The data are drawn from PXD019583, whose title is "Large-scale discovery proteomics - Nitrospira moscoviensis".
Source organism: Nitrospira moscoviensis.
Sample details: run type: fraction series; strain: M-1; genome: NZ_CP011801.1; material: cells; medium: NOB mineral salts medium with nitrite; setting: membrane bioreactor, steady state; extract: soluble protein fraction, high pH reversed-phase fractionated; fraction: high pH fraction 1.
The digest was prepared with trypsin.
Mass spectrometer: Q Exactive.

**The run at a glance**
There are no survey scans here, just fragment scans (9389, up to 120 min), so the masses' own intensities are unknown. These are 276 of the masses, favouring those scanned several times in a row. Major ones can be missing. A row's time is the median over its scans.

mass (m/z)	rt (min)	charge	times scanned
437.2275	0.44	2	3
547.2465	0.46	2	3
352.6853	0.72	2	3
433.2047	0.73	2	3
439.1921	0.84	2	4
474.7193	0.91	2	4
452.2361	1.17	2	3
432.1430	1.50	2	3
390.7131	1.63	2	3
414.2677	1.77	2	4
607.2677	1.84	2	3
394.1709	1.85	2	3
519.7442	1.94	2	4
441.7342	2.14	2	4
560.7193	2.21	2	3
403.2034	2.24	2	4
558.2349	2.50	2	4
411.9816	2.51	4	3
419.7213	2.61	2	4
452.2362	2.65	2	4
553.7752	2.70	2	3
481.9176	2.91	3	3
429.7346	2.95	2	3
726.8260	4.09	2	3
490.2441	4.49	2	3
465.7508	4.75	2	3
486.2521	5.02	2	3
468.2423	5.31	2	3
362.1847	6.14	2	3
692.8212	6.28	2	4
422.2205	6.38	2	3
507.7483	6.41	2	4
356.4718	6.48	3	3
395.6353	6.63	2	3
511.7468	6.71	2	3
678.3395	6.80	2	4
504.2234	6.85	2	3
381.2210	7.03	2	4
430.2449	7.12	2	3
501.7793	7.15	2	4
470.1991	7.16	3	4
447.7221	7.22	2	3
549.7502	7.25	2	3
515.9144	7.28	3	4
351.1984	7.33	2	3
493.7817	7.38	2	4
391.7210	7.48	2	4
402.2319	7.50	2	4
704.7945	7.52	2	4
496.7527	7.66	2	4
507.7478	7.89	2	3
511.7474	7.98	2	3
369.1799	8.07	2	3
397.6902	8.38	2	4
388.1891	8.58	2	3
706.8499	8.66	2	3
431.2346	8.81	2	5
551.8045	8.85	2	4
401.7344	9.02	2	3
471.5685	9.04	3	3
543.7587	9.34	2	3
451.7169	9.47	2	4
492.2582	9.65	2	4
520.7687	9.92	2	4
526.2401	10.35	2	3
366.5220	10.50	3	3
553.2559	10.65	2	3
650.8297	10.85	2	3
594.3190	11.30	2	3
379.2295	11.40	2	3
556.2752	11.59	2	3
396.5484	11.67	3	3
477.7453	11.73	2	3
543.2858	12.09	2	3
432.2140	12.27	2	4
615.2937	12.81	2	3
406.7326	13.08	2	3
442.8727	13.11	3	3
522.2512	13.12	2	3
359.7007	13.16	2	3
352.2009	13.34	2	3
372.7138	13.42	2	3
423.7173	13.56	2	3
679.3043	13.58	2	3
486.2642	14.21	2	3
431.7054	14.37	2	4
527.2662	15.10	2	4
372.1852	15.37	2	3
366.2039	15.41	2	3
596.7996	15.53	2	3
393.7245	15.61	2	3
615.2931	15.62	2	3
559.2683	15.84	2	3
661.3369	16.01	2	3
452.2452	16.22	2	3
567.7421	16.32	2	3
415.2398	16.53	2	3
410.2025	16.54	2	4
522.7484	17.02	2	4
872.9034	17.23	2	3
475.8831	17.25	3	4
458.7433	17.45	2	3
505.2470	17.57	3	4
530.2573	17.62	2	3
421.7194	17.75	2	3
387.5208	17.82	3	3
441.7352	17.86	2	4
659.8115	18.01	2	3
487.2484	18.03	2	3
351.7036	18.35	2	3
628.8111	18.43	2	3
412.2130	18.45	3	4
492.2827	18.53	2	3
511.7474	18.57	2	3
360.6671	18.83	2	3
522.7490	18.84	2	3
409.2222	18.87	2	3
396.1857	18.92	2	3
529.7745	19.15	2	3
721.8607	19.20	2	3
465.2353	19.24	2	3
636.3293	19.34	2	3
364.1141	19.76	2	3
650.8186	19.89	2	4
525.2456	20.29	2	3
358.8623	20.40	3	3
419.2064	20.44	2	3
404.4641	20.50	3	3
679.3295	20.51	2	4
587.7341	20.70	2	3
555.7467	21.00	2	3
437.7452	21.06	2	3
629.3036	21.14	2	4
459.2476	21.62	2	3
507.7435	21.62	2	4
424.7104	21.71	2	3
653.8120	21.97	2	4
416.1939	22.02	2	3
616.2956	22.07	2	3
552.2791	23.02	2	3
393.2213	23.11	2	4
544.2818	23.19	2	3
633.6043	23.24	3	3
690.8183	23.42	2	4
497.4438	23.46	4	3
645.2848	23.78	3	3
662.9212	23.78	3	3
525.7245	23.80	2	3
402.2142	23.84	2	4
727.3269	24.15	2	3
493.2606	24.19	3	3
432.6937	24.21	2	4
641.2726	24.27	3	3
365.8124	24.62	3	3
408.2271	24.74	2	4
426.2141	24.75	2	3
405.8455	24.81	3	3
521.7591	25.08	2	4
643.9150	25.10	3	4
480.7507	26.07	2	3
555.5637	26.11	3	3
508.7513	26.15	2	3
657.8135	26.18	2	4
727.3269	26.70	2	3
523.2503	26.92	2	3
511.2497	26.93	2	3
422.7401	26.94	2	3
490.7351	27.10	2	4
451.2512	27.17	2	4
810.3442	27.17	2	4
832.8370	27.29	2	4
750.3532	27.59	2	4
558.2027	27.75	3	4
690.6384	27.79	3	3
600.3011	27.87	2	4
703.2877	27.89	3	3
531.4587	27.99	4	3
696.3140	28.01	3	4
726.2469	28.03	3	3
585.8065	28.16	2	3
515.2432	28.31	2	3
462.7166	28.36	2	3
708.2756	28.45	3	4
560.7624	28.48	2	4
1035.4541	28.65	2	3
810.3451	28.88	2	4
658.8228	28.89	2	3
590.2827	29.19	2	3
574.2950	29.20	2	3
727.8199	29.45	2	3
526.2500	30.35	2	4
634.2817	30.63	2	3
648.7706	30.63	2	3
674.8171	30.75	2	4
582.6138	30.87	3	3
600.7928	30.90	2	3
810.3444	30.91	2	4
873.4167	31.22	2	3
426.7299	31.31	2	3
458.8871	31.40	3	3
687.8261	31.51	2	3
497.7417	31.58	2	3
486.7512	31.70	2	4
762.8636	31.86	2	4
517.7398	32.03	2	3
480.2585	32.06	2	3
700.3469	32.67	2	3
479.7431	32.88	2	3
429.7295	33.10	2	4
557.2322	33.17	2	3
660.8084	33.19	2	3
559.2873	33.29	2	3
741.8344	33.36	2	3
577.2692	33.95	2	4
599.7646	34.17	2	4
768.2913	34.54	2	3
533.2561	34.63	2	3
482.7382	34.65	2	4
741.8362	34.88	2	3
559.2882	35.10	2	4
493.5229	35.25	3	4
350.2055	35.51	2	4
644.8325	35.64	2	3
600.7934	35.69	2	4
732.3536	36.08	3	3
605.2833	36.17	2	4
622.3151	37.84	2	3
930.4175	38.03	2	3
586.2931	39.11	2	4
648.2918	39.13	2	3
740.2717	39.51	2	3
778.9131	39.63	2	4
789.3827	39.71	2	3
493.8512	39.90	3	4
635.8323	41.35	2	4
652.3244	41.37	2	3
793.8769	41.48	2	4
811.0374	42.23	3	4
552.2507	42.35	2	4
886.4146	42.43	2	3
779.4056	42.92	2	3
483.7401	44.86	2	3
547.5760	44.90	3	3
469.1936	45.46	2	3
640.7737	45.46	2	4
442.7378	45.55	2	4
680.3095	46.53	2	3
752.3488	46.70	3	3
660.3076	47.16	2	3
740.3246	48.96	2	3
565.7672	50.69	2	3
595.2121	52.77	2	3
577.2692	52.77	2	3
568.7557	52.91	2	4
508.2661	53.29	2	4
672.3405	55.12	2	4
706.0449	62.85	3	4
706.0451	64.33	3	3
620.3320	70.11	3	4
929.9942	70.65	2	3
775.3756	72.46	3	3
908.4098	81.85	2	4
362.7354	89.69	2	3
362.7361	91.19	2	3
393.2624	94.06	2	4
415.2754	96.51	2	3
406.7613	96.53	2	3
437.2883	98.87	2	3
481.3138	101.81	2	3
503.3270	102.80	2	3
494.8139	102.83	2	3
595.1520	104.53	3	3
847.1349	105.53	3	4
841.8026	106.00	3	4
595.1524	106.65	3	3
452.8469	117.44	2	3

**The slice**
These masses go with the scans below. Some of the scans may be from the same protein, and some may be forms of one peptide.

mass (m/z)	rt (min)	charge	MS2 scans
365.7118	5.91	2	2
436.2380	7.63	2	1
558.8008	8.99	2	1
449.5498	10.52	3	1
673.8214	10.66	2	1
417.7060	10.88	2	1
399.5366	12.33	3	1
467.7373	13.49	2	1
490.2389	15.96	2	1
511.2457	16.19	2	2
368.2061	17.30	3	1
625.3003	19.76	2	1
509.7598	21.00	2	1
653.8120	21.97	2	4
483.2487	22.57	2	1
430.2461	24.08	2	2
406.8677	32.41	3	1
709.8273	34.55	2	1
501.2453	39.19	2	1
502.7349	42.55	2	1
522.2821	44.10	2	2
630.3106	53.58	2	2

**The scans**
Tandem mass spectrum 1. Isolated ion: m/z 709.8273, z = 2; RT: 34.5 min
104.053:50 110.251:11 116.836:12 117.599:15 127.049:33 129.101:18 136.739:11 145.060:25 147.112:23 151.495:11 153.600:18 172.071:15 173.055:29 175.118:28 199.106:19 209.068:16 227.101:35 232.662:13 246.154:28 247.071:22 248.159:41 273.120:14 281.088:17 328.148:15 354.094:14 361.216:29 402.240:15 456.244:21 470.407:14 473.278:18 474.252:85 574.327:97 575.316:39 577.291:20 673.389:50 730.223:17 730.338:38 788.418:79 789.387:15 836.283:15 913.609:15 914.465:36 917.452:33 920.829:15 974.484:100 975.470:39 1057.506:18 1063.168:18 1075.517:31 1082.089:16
Peak annotations: a2 = 145.060 | b2 = 173.055 | y1 = 175.118 | y3 = 402.240 | y4-NH3 = 456.244 | y4 = 473.278 | y5 = 574.327 | y6 = 673.389 | y7 = 788.418 | y8 = 917.452 | y9 = 974.484 | y10-H2O = 1057.506 | y10 = 1075.517
First choice: GDGNTGEDVTANLR (confidence 0.99)

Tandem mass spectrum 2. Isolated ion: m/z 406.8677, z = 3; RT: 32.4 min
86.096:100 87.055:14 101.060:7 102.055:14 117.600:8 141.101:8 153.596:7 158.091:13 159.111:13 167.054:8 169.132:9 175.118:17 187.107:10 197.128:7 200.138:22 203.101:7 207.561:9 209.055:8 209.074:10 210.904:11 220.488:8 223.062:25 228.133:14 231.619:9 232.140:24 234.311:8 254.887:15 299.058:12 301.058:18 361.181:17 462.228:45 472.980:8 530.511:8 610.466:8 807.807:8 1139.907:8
Peak annotations: Imm-L/I = 86.096 | a1 = 87.055 | Imm-E = 102.055 | y1-NH3 = 158.091 | y1 = 175.118 | a2 = 200.138 | b2 = 228.133 | y4(2+) = 231.619 | y2 = 232.140 | y3 = 361.181 | y4 = 462.228
First choice: NLEEGTITEGR (confidence 0.99)

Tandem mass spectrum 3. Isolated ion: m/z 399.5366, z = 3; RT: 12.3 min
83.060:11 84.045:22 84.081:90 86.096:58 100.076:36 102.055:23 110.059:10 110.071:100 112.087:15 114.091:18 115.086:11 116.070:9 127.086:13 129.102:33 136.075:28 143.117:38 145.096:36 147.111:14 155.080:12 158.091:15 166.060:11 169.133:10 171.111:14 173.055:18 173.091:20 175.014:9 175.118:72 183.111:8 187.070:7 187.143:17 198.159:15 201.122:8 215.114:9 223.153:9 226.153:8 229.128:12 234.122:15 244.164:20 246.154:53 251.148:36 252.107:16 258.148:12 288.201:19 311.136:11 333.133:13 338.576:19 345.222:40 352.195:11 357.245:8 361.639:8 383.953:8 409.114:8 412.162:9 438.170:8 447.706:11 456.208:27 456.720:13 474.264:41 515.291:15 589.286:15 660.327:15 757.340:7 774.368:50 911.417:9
Peak annotations: Imm-E-H2O = 84.045 | Imm-L/I = 86.096 | Imm-E = 102.055 | Imm-H = 110.071 | Imm-R-NH3 = 112.087 | internal-VA-CO = 143.117 | a2 = 145.096 | b2-H2O = 155.080 | y1-NH3 = 158.091 | internal-VA = 171.111 | b2 = 173.091 | y1 = 175.118 | internal-AD = 187.070 | internal-LH-CO = 223.153 | y2-NH3 = 229.128 | y2 = 246.154 | internal-LH = 251.148 | internal-HN = 252.107 | y3 = 345.222 | internal-TLH = 352.195 | internal-HNAD = 438.170 | y8-NH3(2+) = 447.706 | y4 = 474.264 | y5 = 589.286 | y6 = 660.327 | y7-NH3 = 757.340 | y7 = 774.368 | y8 = 911.417
First choice: ATLHNADEVAR (confidence 0.99)

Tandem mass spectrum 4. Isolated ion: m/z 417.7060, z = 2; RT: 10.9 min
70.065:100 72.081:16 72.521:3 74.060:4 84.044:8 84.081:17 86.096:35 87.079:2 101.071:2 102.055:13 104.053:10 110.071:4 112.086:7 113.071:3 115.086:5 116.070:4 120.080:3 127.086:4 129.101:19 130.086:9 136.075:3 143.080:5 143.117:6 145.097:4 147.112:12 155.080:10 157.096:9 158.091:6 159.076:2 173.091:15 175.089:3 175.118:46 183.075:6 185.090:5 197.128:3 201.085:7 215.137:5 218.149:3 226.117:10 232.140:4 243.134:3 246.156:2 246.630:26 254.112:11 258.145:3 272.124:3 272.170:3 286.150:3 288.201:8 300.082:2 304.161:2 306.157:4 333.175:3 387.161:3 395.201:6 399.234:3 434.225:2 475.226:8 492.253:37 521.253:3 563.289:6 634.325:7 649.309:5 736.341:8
Peak annotations: Imm-P = 70.065 | Imm-E-H2O = 84.044 | a1 = 102.055 | Imm-R-NH3 = 112.086 | internal-AA-CO = 115.086 | internal-PG-CO = 127.086 | Imm-Y = 136.075 | internal-AA = 143.080 | internal-PG = 155.080 | y1-NH3 = 158.091 | a2 = 173.091 | y1 = 175.118 | b2-H2O = 183.075 | b2 = 201.085 | internal-APG = 226.117 | y4(2+) = 246.630 | b3-H2O = 254.112 | b3 = 272.124 | y3 = 395.201 | y4-NH3 = 475.226 | y4 = 492.253 | y5 = 563.289 | y6 = 634.325
First choice: EAAAPGYR (confidence 0.98)

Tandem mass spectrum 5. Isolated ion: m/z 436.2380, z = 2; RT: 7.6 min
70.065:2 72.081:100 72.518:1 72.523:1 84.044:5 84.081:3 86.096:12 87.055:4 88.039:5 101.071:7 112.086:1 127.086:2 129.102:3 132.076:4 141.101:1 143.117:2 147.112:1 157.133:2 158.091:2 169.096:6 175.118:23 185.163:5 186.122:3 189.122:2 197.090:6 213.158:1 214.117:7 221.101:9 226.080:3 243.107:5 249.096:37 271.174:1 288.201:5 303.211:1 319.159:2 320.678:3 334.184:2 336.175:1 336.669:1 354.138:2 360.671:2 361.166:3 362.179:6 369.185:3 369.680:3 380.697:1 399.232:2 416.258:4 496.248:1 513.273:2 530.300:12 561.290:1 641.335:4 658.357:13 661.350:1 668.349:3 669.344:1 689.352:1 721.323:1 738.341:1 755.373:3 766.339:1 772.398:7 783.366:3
Peak annotations: Imm-V = 72.081 | Imm-Q-NH3 = 84.044 | Imm-L/I = 86.096 | Imm-N = 87.055 | Imm-Q = 101.071 | Imm-R-NH3 = 112.086 | y1-NH3 = 158.091 | y1 = 175.118 | a2 = 186.122 | b2-NH3 = 197.090 | b2 = 214.117 | internal-NQ = 243.107 | y2-NH3 = 271.174 | y2 = 288.201 | y3-NH3 = 399.232 | y3 = 416.258 | y4-NH3 = 513.273 | y4 = 530.300 | y5-NH3 = 641.335 | y5 = 658.357 | y6-NH3 = 755.373 | y6 = 772.398
First choice: VNQNQLR (confidence 0.99)

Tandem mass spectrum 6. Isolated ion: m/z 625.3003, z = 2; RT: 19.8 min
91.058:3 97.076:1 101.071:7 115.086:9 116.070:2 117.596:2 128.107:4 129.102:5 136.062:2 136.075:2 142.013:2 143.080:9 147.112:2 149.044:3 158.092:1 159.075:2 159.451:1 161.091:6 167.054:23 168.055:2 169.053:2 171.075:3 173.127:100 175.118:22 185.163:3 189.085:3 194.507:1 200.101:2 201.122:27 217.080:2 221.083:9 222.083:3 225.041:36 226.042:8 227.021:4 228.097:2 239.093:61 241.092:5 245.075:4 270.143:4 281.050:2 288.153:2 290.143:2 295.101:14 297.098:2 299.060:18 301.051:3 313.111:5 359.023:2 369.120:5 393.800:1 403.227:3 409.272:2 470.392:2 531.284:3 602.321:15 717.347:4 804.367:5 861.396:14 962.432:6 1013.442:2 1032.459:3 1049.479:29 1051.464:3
Peak annotations: Imm-Q = 101.071 | y1-NH3 = 158.092 | internal-TG = 159.075 | internal-ST-CO = 161.091 | internal-ST-H2O = 171.075 | a2 = 173.127 | y1 = 175.118 | internal-ST = 189.085 | internal-AQ = 200.101 | b2 = 201.122 | b3-H2O = 270.143 | b3 = 288.153 | y2 = 290.143 | y3 = 403.227 | y4 = 531.284 | y5 = 602.321 | y6 = 717.347 | y8 = 861.396 | y10-NH3 = 1032.459 | y10 = 1049.479
First choice: TVSTGSDAQLDR (confidence 0.99)

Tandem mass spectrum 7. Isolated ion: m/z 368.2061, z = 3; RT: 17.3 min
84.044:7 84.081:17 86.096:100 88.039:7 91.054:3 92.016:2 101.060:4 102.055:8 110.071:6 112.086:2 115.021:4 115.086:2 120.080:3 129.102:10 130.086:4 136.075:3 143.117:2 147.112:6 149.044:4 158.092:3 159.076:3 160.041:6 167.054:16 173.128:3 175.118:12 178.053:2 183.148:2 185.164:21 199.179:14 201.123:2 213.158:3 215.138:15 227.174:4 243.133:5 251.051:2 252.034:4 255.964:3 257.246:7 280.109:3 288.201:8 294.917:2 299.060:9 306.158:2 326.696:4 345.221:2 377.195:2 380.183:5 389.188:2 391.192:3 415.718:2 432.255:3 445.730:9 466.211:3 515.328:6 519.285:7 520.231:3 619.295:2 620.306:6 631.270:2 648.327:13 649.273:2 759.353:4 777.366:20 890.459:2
Peak annotations: Imm-E-H2O = 84.044 | Imm-K-NH3 = 84.081 | Imm-L/I = 86.096 | Imm-D = 88.039 | Imm-E = 102.055 | Imm-R-NH3 = 112.086 | y1-H2O = 129.102 | y1-NH3 = 130.086 | y1 = 147.112 | a2 = 185.164 | internal-LL-CO = 199.179 | b2 = 213.158 | internal-LE-CO = 215.138 | internal-LL = 227.174 | internal-LE = 243.133 | y6-H2O(2+) = 380.183 | y6(2+) = 389.188 | y7(2+) = 445.730 | y4 = 519.285 | y5 = 648.327 | y6-H2O = 759.353 | y6 = 777.366 | y7 = 890.459
First choice: VLLEETRDK (confidence 0.99)

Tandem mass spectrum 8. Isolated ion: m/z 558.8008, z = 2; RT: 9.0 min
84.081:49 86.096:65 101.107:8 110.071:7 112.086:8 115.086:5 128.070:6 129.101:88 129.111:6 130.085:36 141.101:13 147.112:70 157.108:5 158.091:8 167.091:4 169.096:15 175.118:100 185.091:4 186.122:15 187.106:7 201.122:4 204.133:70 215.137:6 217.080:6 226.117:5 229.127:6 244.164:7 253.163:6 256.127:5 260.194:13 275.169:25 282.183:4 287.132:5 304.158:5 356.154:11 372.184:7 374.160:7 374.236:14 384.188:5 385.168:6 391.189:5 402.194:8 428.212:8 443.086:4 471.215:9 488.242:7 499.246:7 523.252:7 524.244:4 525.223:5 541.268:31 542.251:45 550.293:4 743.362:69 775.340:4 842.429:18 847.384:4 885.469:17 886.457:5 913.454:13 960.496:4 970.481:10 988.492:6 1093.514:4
Peak annotations: Imm-K-NH3 = 84.081 | Imm-L/I = 86.096 | Imm-K = 101.107 | Imm-R-NH3 = 112.086 | y1-H2O = 129.101 | Imm-R = 129.111 | y1-NH3 = 130.085 | y1 = 147.112 | y2-H2O = 186.122 | y2-NH3 = 187.106 | y2 = 204.133 | b2-NH3 = 253.163 | y3 = 275.169 | b7(2+) = 372.184 | y4 = 374.236 | b7 = 743.362 | b8 = 842.429 | b10 = 970.481
First choice: IREATGDVAGK (confidence 0.85)

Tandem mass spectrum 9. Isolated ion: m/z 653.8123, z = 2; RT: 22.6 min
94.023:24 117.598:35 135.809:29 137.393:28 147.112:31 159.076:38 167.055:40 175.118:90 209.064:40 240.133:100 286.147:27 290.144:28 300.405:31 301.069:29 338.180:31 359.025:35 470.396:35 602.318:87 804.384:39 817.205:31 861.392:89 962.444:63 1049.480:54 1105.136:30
Compared with scan 6, this peptide measures about 57.02 Da heavier. Shared peaks include that scan's y1, y2, y5, y8 and y10.
Peak annotations: b2 = 159.076 | y1 = 175.118 | b3-H2O = 240.133 | y2 = 290.144 | y5 = 602.318 | y7 = 804.384 | y8 = 861.392 | y9 = 962.444 | y10 = 1049.480
First choice: GTVSTGSDAQLDR (confidence 0.99)

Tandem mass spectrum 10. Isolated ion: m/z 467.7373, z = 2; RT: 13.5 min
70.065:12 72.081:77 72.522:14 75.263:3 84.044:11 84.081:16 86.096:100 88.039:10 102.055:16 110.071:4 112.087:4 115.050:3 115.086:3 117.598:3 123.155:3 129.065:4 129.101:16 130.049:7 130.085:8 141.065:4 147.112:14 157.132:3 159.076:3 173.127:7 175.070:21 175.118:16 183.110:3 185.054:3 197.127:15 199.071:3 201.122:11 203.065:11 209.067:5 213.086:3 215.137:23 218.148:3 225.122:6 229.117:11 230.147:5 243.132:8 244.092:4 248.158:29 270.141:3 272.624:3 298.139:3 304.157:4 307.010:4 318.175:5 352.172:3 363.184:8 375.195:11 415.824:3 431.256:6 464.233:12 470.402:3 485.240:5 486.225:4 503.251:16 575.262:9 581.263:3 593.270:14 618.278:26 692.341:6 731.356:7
Peak annotations: Imm-V = 72.081 | Imm-E-H2O = 84.044 | Imm-K-NH3 = 84.081 | Imm-L/I = 86.096 | Imm-D = 88.039 | a1 = 102.055 | y1-H2O = 129.101 | y1-NH3 = 130.085 | y1 = 147.112 | internal-VE-CO = 201.122 | a2 = 215.137 | b2-H2O = 225.122 | internal-VE = 229.117 | y2-H2O = 230.147 | b2 = 243.132 | y2 = 248.158 | y3 = 363.184 | y4 = 464.233 | y5-H2O = 575.262 | y5 = 593.270 | y6 = 692.341
First choice: ELVETDTK (confidence 0.99)

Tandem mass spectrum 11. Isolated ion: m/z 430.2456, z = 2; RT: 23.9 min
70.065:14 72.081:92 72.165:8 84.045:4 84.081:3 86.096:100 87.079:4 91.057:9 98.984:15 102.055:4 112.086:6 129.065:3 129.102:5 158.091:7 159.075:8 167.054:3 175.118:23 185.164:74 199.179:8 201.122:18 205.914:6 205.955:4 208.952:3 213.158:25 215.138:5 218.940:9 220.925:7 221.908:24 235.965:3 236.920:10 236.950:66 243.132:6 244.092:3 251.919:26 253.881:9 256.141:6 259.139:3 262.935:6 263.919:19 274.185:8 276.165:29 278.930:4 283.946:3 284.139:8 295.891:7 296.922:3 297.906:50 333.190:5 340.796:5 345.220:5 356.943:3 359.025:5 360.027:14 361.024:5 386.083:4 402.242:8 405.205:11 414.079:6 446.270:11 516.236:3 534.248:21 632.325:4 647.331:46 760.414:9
Relative to scan 7, the neutral mass is about 243.12 Da lighter. Recurring here: that scan's b2. Shifted by that mass: that scan's y4 to 276.165 (y2 here), y5 to 405.205 (y3 here), y6 to 534.248 (y4 here), y7 to 647.331 (y5 here).
Peak annotations: Imm-V = 72.081 | Imm-E-H2O = 84.045 | Imm-L/I = 86.096 | Imm-E = 102.055 | Imm-R-NH3 = 112.086 | y1-NH3 = 158.091 | y1 = 175.118 | a2 = 185.164 | b2 = 213.158 | internal-LE-CO = 215.138 | internal-LE = 243.132 | y2-NH3 = 259.139 | y2 = 276.165 | y3 = 405.205 | y4-H2O = 516.236 | y4 = 534.248 | y5 = 647.331 | y6 = 760.414
First choice: VLLEETR (confidence 0.99)

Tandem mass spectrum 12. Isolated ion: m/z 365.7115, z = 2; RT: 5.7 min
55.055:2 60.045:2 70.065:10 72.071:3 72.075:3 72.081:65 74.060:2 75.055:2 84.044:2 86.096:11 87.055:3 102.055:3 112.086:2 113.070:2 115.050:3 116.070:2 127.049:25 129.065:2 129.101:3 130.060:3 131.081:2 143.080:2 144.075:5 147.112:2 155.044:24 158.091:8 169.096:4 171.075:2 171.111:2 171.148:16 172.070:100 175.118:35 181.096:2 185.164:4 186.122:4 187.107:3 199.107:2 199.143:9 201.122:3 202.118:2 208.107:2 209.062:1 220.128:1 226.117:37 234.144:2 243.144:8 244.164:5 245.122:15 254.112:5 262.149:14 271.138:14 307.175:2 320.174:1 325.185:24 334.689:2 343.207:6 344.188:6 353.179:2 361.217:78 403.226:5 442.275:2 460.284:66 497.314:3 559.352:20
Peak annotations: Imm-S = 60.045 | Imm-V = 72.081 | Imm-N = 87.055 | Imm-R-NH3 = 112.086 | a2 = 144.075 | b2-NH3 = 155.044 | y1-NH3 = 158.091 | internal-VS-H2O = 169.096 | internal-VV-CO = 171.148 | b2 = 172.070 | y1 = 175.118 | internal-VS = 187.107 | internal-VV = 199.143 | a3 = 243.144 | y2-NH3 = 245.122 | b3-NH3 = 254.112 | y2 = 262.149 | b3 = 271.138 | y3-H2O = 343.207 | y3-NH3 = 344.188 | b4-NH3 = 353.179 | y3 = 361.217 | y4-H2O = 442.275 | y4 = 460.284 | y5 = 559.352
First choice: GNVVVSR (confidence 0.99)

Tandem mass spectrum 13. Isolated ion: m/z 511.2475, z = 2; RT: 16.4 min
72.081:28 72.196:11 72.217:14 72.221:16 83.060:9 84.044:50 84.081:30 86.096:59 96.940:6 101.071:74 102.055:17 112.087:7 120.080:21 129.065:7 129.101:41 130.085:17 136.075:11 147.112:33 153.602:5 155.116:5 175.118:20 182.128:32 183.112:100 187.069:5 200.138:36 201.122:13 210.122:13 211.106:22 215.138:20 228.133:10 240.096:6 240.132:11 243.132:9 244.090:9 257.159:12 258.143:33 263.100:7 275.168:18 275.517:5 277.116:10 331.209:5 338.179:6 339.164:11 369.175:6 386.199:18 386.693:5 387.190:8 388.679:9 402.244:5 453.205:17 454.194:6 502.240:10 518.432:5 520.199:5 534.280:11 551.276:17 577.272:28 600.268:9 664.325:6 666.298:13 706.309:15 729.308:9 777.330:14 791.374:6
Peak annotations: Imm-V = 72.081 | Imm-E-H2O = 84.044 | Imm-K-NH3 = 84.081 | a1 = 101.071 | Imm-E = 102.055 | Imm-F = 120.080 | y1-H2O = 129.101 | y1-NH3 = 130.085 | y1 = 147.112 | a2 = 200.138 | b2-H2O = 210.122 | b2-NH3 = 211.106 | b2 = 228.133 | internal-QD = 244.090 | y2-H2O = 257.159 | y2-NH3 = 258.143 | internal-DF = 263.100 | y2 = 275.168 | internal-FE = 277.116 | b3-H2O = 338.179 | b3-NH3 = 339.164 | y3-H2O = 386.199 | y3-NH3 = 387.190 | y6-H2O(2+) = 388.679 | b4-H2O = 453.205 | b4-NH3 = 454.194 | parent-H2O(2+) = 502.240 | internal-QDFE = 520.199 | y4 = 551.276 | b5-H2O = 600.268 | y5 = 666.298 | b6-H2O = 729.308 | y6-NH3 = 777.330
First choice: QVQDFEQK (confidence 0.99)

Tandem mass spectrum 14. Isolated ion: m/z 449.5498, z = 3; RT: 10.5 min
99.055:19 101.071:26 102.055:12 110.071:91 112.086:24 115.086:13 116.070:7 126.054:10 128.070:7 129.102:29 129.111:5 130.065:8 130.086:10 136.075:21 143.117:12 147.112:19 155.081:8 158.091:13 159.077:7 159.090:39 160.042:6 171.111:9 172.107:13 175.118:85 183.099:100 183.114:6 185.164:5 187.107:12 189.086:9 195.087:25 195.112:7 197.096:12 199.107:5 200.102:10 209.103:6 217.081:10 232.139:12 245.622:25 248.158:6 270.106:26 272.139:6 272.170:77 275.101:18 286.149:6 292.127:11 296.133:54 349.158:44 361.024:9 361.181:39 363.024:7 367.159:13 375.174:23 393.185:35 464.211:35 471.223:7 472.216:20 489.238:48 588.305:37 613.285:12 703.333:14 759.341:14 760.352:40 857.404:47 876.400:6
Peak annotations: Imm-Q = 101.071 | Imm-E = 102.055 | Imm-H = 110.071 | Imm-R-NH3 = 112.086 | Imm-R = 129.111 | internal-PG = 155.081 | y1-NH3 = 158.091 | internal-GT = 159.077 | internal-TP-CO = 171.111 | y1 = 175.118 | b2 = 195.087 | internal-PP = 195.112 | b4(2+) = 197.096 | internal-TP = 199.107 | b5(2+) = 245.622 | internal-PGD = 270.106 | y2-H2O = 286.149 | b3 = 296.133 | y3 = 361.181 | internal-PPGD = 367.159 | b4-H2O = 375.174 | b4 = 393.185 | internal-PPPGD = 464.211 | y4-H2O = 471.223 | y4-NH3 = 472.216 | y4 = 489.238 | y5 = 588.305 | y6 = 703.333 | b8 = 759.341 | y7 = 760.352 | y8 = 857.404
First choice: HGTPPPGDVQGER (confidence 0.99)

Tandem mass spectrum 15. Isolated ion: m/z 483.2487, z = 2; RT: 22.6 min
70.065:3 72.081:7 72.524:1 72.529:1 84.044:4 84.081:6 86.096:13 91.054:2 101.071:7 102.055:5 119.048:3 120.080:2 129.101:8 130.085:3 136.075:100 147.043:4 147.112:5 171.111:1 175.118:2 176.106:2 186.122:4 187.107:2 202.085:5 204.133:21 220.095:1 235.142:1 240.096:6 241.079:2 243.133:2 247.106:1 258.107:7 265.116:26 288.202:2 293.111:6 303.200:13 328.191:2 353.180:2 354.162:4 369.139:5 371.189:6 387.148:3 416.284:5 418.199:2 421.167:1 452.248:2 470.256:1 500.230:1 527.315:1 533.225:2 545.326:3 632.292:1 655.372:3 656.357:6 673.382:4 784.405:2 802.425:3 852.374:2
Peak annotations: Imm-V = 72.081 | Imm-E-H2O = 84.044 | Imm-K-NH3 = 84.081 | Imm-L/I = 86.096 | Imm-Q = 101.071 | Imm-E = 102.055 | y1-H2O = 129.101 | y1-NH3 = 130.085 | Imm-Y = 136.075 | y1 = 147.112 | y2-H2O = 186.122 | y2-NH3 = 187.107 | y2 = 204.133 | internal-EQ-H2O = 240.096 | internal-EL = 243.133 | internal-EQ = 258.107 | a2 = 265.116 | b2 = 293.111 | y3 = 303.200 | y6-H2O(2+) = 328.191 | internal-QEL-H2O = 353.180 | internal-EQE-H2O = 369.139 | internal-QEL = 371.189 | internal-EQE = 387.148 | y4 = 416.284 | b3 = 421.167 | internal-QELV = 470.256 | internal-EQEL = 500.230 | y5-H2O = 527.315 | y5 = 545.326 | y6-H2O = 655.372 | y6-NH3 = 656.357 | y6 = 673.382 | y7 = 802.425
First choice: YEQELVGK (confidence 0.99)

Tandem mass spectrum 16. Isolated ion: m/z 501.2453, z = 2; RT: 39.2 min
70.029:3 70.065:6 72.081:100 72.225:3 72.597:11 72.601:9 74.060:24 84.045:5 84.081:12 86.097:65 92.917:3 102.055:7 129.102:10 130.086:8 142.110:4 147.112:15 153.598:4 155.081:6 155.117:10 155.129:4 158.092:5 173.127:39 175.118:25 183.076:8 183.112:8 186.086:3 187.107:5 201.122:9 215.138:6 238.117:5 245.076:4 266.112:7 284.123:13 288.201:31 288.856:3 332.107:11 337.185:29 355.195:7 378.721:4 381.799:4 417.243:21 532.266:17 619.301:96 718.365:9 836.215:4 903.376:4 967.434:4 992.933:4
Peak annotations: Imm-V = 72.081 | Imm-T = 74.060 | a1 = 84.045 | Imm-L/I = 86.097 | Imm-E = 102.055 | a2 = 155.081 | y1-NH3 = 158.092 | internal-TV-CO = 173.127 | y1 = 175.118 | b2 = 183.076 | internal-TV-H2O = 183.112 | internal-VS = 187.107 | internal-TV = 201.122 | internal-DE = 245.076 | b3-H2O = 266.112 | b3 = 284.123 | y2 = 288.201 | internal-SDE = 332.107 | y3 = 417.243 | y4 = 532.266 | y5 = 619.301 | y6 = 718.365
First choice: [Gln->pyro-Glu]-QATVSDEIR (confidence 0.99)

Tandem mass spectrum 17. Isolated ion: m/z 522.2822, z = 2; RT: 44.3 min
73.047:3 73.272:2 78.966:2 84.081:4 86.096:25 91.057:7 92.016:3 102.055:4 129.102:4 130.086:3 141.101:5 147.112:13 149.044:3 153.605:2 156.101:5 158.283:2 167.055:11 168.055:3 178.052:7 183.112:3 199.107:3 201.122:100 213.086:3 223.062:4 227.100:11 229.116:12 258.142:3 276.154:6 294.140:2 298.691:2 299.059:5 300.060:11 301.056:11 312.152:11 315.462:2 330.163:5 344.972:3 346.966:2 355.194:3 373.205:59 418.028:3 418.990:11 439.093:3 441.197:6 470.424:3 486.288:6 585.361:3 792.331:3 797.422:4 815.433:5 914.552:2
Peak annotations: Imm-K-NH3 = 84.081 | Imm-L/I = 86.096 | Imm-E = 102.055 | y1-H2O = 129.102 | y1-NH3 = 130.086 | y1 = 147.112 | internal-PE-CO = 199.107 | a2 = 201.122 | internal-PE = 227.100 | b2 = 229.116 | y2-H2O = 258.142 | y2 = 276.154 | a3 = 330.163 | y3-H2O = 355.194 | y3 = 373.205 | b4-H2O = 441.197 | y4 = 486.288 | y5 = 585.361
First choice: DIETVIPEK (confidence 0.95)

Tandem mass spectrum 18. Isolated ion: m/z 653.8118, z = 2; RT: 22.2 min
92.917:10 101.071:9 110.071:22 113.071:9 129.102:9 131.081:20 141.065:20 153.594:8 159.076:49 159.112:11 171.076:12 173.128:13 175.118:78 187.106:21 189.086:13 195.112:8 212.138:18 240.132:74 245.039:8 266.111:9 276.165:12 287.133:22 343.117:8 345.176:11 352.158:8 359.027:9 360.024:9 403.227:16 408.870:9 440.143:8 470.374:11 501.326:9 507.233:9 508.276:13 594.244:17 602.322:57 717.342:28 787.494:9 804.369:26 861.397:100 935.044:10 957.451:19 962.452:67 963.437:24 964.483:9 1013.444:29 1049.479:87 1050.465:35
Same precursor as scan 9 and at about the same time. Shared peaks include scan 9's b2, y1, y5, y7, y8, y9 and y10.
Peak annotations: Imm-Q = 101.071 | a2 = 131.081 | b2-H2O = 141.065 | b2 = 159.076 | internal-VS-CO = 159.112 | internal-ST-H2O = 171.076 | y1 = 175.118 | internal-VS = 187.106 | internal-ST = 189.086 | b3-H2O = 240.132 | b4 = 345.176 | y3 = 403.227 | y5 = 602.322 | y6 = 717.342 | y7 = 804.369 | y8 = 861.397 | y9 = 962.452 | y10 = 1049.479
First choice: GTVSTGSDAQLDR (confidence 0.99)

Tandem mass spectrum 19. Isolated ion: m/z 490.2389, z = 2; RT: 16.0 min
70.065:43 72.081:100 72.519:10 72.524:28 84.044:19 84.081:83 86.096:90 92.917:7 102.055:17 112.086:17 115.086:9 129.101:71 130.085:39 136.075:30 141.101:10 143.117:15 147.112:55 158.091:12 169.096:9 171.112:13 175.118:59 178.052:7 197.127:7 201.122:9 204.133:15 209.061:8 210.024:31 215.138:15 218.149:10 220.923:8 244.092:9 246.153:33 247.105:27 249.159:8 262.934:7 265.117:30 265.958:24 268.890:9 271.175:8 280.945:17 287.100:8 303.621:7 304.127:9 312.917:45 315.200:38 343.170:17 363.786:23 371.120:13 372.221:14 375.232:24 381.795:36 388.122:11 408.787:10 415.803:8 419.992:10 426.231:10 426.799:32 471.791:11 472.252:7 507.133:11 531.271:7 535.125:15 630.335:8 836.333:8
Peak annotations: -
First choice: none found

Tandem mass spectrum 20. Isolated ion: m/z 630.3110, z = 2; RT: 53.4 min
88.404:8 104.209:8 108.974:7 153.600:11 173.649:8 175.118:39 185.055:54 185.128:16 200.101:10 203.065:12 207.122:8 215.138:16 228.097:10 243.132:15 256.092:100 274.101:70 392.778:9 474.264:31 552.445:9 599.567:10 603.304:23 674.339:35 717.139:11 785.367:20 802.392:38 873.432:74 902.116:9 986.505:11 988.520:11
Peak annotations: y1 = 175.118 | b2-H2O = 185.055 | internal-AL = 185.128 | internal-AQ = 200.101 | b2 = 203.065 | b3-H2O = 256.092 | b3 = 274.101 | y4 = 474.264 | y5 = 603.304 | y6 = 674.339 | y7-NH3 = 785.367 | y7 = 802.392 | y8 = 873.432 | y9 = 986.505
First choice: DSALAQAEALDR (confidence 0.99)

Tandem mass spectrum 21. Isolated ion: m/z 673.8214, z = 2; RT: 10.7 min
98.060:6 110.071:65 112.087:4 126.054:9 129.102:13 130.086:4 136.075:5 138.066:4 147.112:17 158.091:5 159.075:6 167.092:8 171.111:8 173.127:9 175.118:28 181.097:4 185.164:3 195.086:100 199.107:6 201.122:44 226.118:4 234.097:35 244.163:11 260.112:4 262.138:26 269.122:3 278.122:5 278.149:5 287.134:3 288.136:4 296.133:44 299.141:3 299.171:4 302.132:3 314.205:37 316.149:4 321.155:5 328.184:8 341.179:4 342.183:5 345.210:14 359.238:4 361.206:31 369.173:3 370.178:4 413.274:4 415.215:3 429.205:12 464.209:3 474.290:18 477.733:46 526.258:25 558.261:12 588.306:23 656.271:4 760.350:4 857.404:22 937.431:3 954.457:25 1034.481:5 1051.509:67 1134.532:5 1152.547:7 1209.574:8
The same neutral mass as scan 14, at another charge and at about the same time. Recurring here: scan 14's b2, b3, y1, y5, y7 and y8.
Peak annotations: Imm-H = 110.071 | Imm-R-NH3 = 112.087 | y1-NH3 = 158.091 | internal-GT = 159.075 | a2 = 167.092 | internal-TP-CO = 171.111 | y1 = 175.118 | internal-TP-H2O = 181.097 | b2 = 195.086 | internal-TP = 199.107 | b3-H2O = 278.122 | y2-NH3 = 287.134 | b3 = 296.133 | internal-PGDV = 369.173 | y8(2+) = 429.205 | internal-PPPGD = 464.209 | y9(2+) = 477.733 | y10(2+) = 526.258 | y5 = 588.306 | y7 = 760.350 | y8 = 857.404 | y9-NH3 = 937.431 | y9 = 954.457 | y10-NH3 = 1034.481 | y10 = 1051.509 | y11 = 1152.547 | y12 = 1209.574
First choice: HGTPPPGDVQGER (confidence 0.99)

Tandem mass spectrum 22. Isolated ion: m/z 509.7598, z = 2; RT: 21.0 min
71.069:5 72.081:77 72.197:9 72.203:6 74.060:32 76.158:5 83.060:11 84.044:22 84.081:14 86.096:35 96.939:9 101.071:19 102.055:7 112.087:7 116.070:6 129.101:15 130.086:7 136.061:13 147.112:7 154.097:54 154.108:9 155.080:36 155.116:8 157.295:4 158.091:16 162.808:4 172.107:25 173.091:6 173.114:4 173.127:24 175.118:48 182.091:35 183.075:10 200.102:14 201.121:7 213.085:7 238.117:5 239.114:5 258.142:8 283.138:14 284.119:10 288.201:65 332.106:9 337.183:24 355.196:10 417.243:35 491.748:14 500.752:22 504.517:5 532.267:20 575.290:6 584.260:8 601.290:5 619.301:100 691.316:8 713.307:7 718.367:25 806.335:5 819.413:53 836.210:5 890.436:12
Relative to scan 16, the neutral mass is about 17.03 Da heavier. Recurring here: that scan's y1, y2, y3, y4, y5 and y6. Shifted by that mass: that scan's b2 to 200.102.
Peak annotations: Imm-V = 72.081 | Imm-T = 74.060 | Imm-E-H2O = 84.044 | Imm-L/I = 86.096 | a1 = 101.071 | Imm-E = 102.055 | Imm-R-NH3 = 112.087 | internal-AT-H2O = 155.080 | y1-NH3 = 158.091 | a2 = 172.107 | internal-AT = 173.091 | internal-TV-CO = 173.127 | y1 = 175.118 | b2-H2O = 182.091 | b2-NH3 = 183.075 | b2 = 200.102 | internal-TV = 201.121 | b3-H2O = 283.138 | b3-NH3 = 284.119 | y2 = 288.201 | internal-SDE = 332.106 | y3 = 417.243 | parent-H2O(2+) = 500.752 | y4 = 532.267 | b6-H2O = 584.260 | y5-H2O = 601.290 | y5 = 619.301 | b7-H2O = 713.307 | y6 = 718.367 | y7 = 819.413
First choice: QATVSDEIR (confidence 0.99)

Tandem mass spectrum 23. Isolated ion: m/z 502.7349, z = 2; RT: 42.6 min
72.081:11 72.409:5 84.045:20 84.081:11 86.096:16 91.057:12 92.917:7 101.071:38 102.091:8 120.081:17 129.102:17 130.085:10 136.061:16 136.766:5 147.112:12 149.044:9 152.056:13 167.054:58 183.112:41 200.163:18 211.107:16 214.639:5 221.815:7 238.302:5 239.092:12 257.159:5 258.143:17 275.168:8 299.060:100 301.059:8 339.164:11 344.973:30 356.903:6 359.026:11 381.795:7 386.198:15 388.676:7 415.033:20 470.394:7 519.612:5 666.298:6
Against scan 13, the neutral mass is about 17.03 Da lighter. Shared peaks include scan 13's y1, y2 and y5. Shifted by that mass: that scan's b2 to 211.107.
Peak annotations: Imm-V = 72.081 | a1 = 84.045 | Imm-K-NH3 = 84.081 | Imm-Q = 101.071 | Imm-F = 120.081 | y1-H2O = 129.102 | y1-NH3 = 130.085 | y1 = 147.112 | a2 = 183.112 | b2 = 211.107 | y2-H2O = 257.159 | y2-NH3 = 258.143 | y2 = 275.168 | b3 = 339.164 | y3-H2O = 386.198 | y6-H2O(2+) = 388.676 | y5 = 666.298
First choice: [Gln->pyro-Glu]-QVQDFEQK (confidence 0.99)

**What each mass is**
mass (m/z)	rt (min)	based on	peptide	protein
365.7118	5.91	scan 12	GNVVVSR	rpsA
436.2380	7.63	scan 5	VNQNQLR	udg
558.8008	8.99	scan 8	IREATGDVAGK	udg
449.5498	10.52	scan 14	HGTPPPGDVQGER	DHHA1 domain-containing protein (A0A0K2GI92)
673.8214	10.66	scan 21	HGTPPPGDVQGER	DHHA1 domain-containing protein (A0A0K2GI92)
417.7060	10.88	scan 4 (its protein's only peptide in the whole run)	EAAAPGYR	leuD (rests on one peptide)
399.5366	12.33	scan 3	ATLHNADEVAR	ligA
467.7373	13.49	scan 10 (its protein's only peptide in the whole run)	ELVETDTK	dnaE (rests on one peptide)
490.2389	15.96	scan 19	unassigned	-
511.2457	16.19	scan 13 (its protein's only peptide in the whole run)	QVQDFEQK	Putative Type IV pilus biogenesis protein PilN (A0A0K2G9M4) (rests on one peptide)
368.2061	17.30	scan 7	VLLEETRDK	rpsA
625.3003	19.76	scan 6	TVSTGSDAQLDR	rpsA
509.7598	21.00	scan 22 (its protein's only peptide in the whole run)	QATVSDEIR	Ribbon-helix-helix protein CopG domain-containing protein (A0A0K2GCN0) (rests on one peptide)
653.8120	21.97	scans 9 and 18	GTVSTGSDAQLDR	rpsA
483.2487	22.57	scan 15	YEQELVGK	DHHA1 domain-containing protein (A0A0K2GI92)
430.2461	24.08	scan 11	VLLEETR	rpsA
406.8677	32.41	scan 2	NLEEGTITEGR	rpsA
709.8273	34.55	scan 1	GDGNTGEDVTANLR	ligA
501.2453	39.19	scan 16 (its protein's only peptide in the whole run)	[Gln->pyro-Glu]-QATVSDEIR	Ribbon-helix-helix protein CopG domain-containing protein (A0A0K2GCN0) (rests on one peptide)
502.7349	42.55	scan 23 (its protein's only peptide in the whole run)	[Gln->pyro-Glu]-QVQDFEQK	Putative Type IV pilus biogenesis protein PilN (A0A0K2G9M4) (rests on one peptide)
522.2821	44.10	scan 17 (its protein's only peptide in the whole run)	DIETVIPEK	Rhodanese-like protein (A0A0K2GAY3) (rests on one peptide)
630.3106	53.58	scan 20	DSALAQAEALDR	gatA

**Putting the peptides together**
- Scans 1 and 3: 2 peptides of DNA ligase (ligA, A0A0K2GCN1). These scans cover residues 171-184 and 390-400 of its 707 residues.
- Scans 2, 6, 7, 9, 11, 12 and 18: 6 peptides of Small ribosomal subunit protein bS1 (rpsA, A0A0K2G782). These scans cover residues 2-14, 27-37, 172-178 and 180-188 of its 569 residues.
- Scans 5 and 8: 2 peptides of UDP-glucose 6-dehydrogenase (udg, A0A0K2GIT0). These scans cover residues 291-297 and 303-313 of its 438 residues.
- Scans 14, 15 and 21: 2 peptides of DHHA1 domain-containing protein (NITMOv2_4288, A0A0K2GI92). These scans cover residues 48-60 and 178-185 of its 291 residues.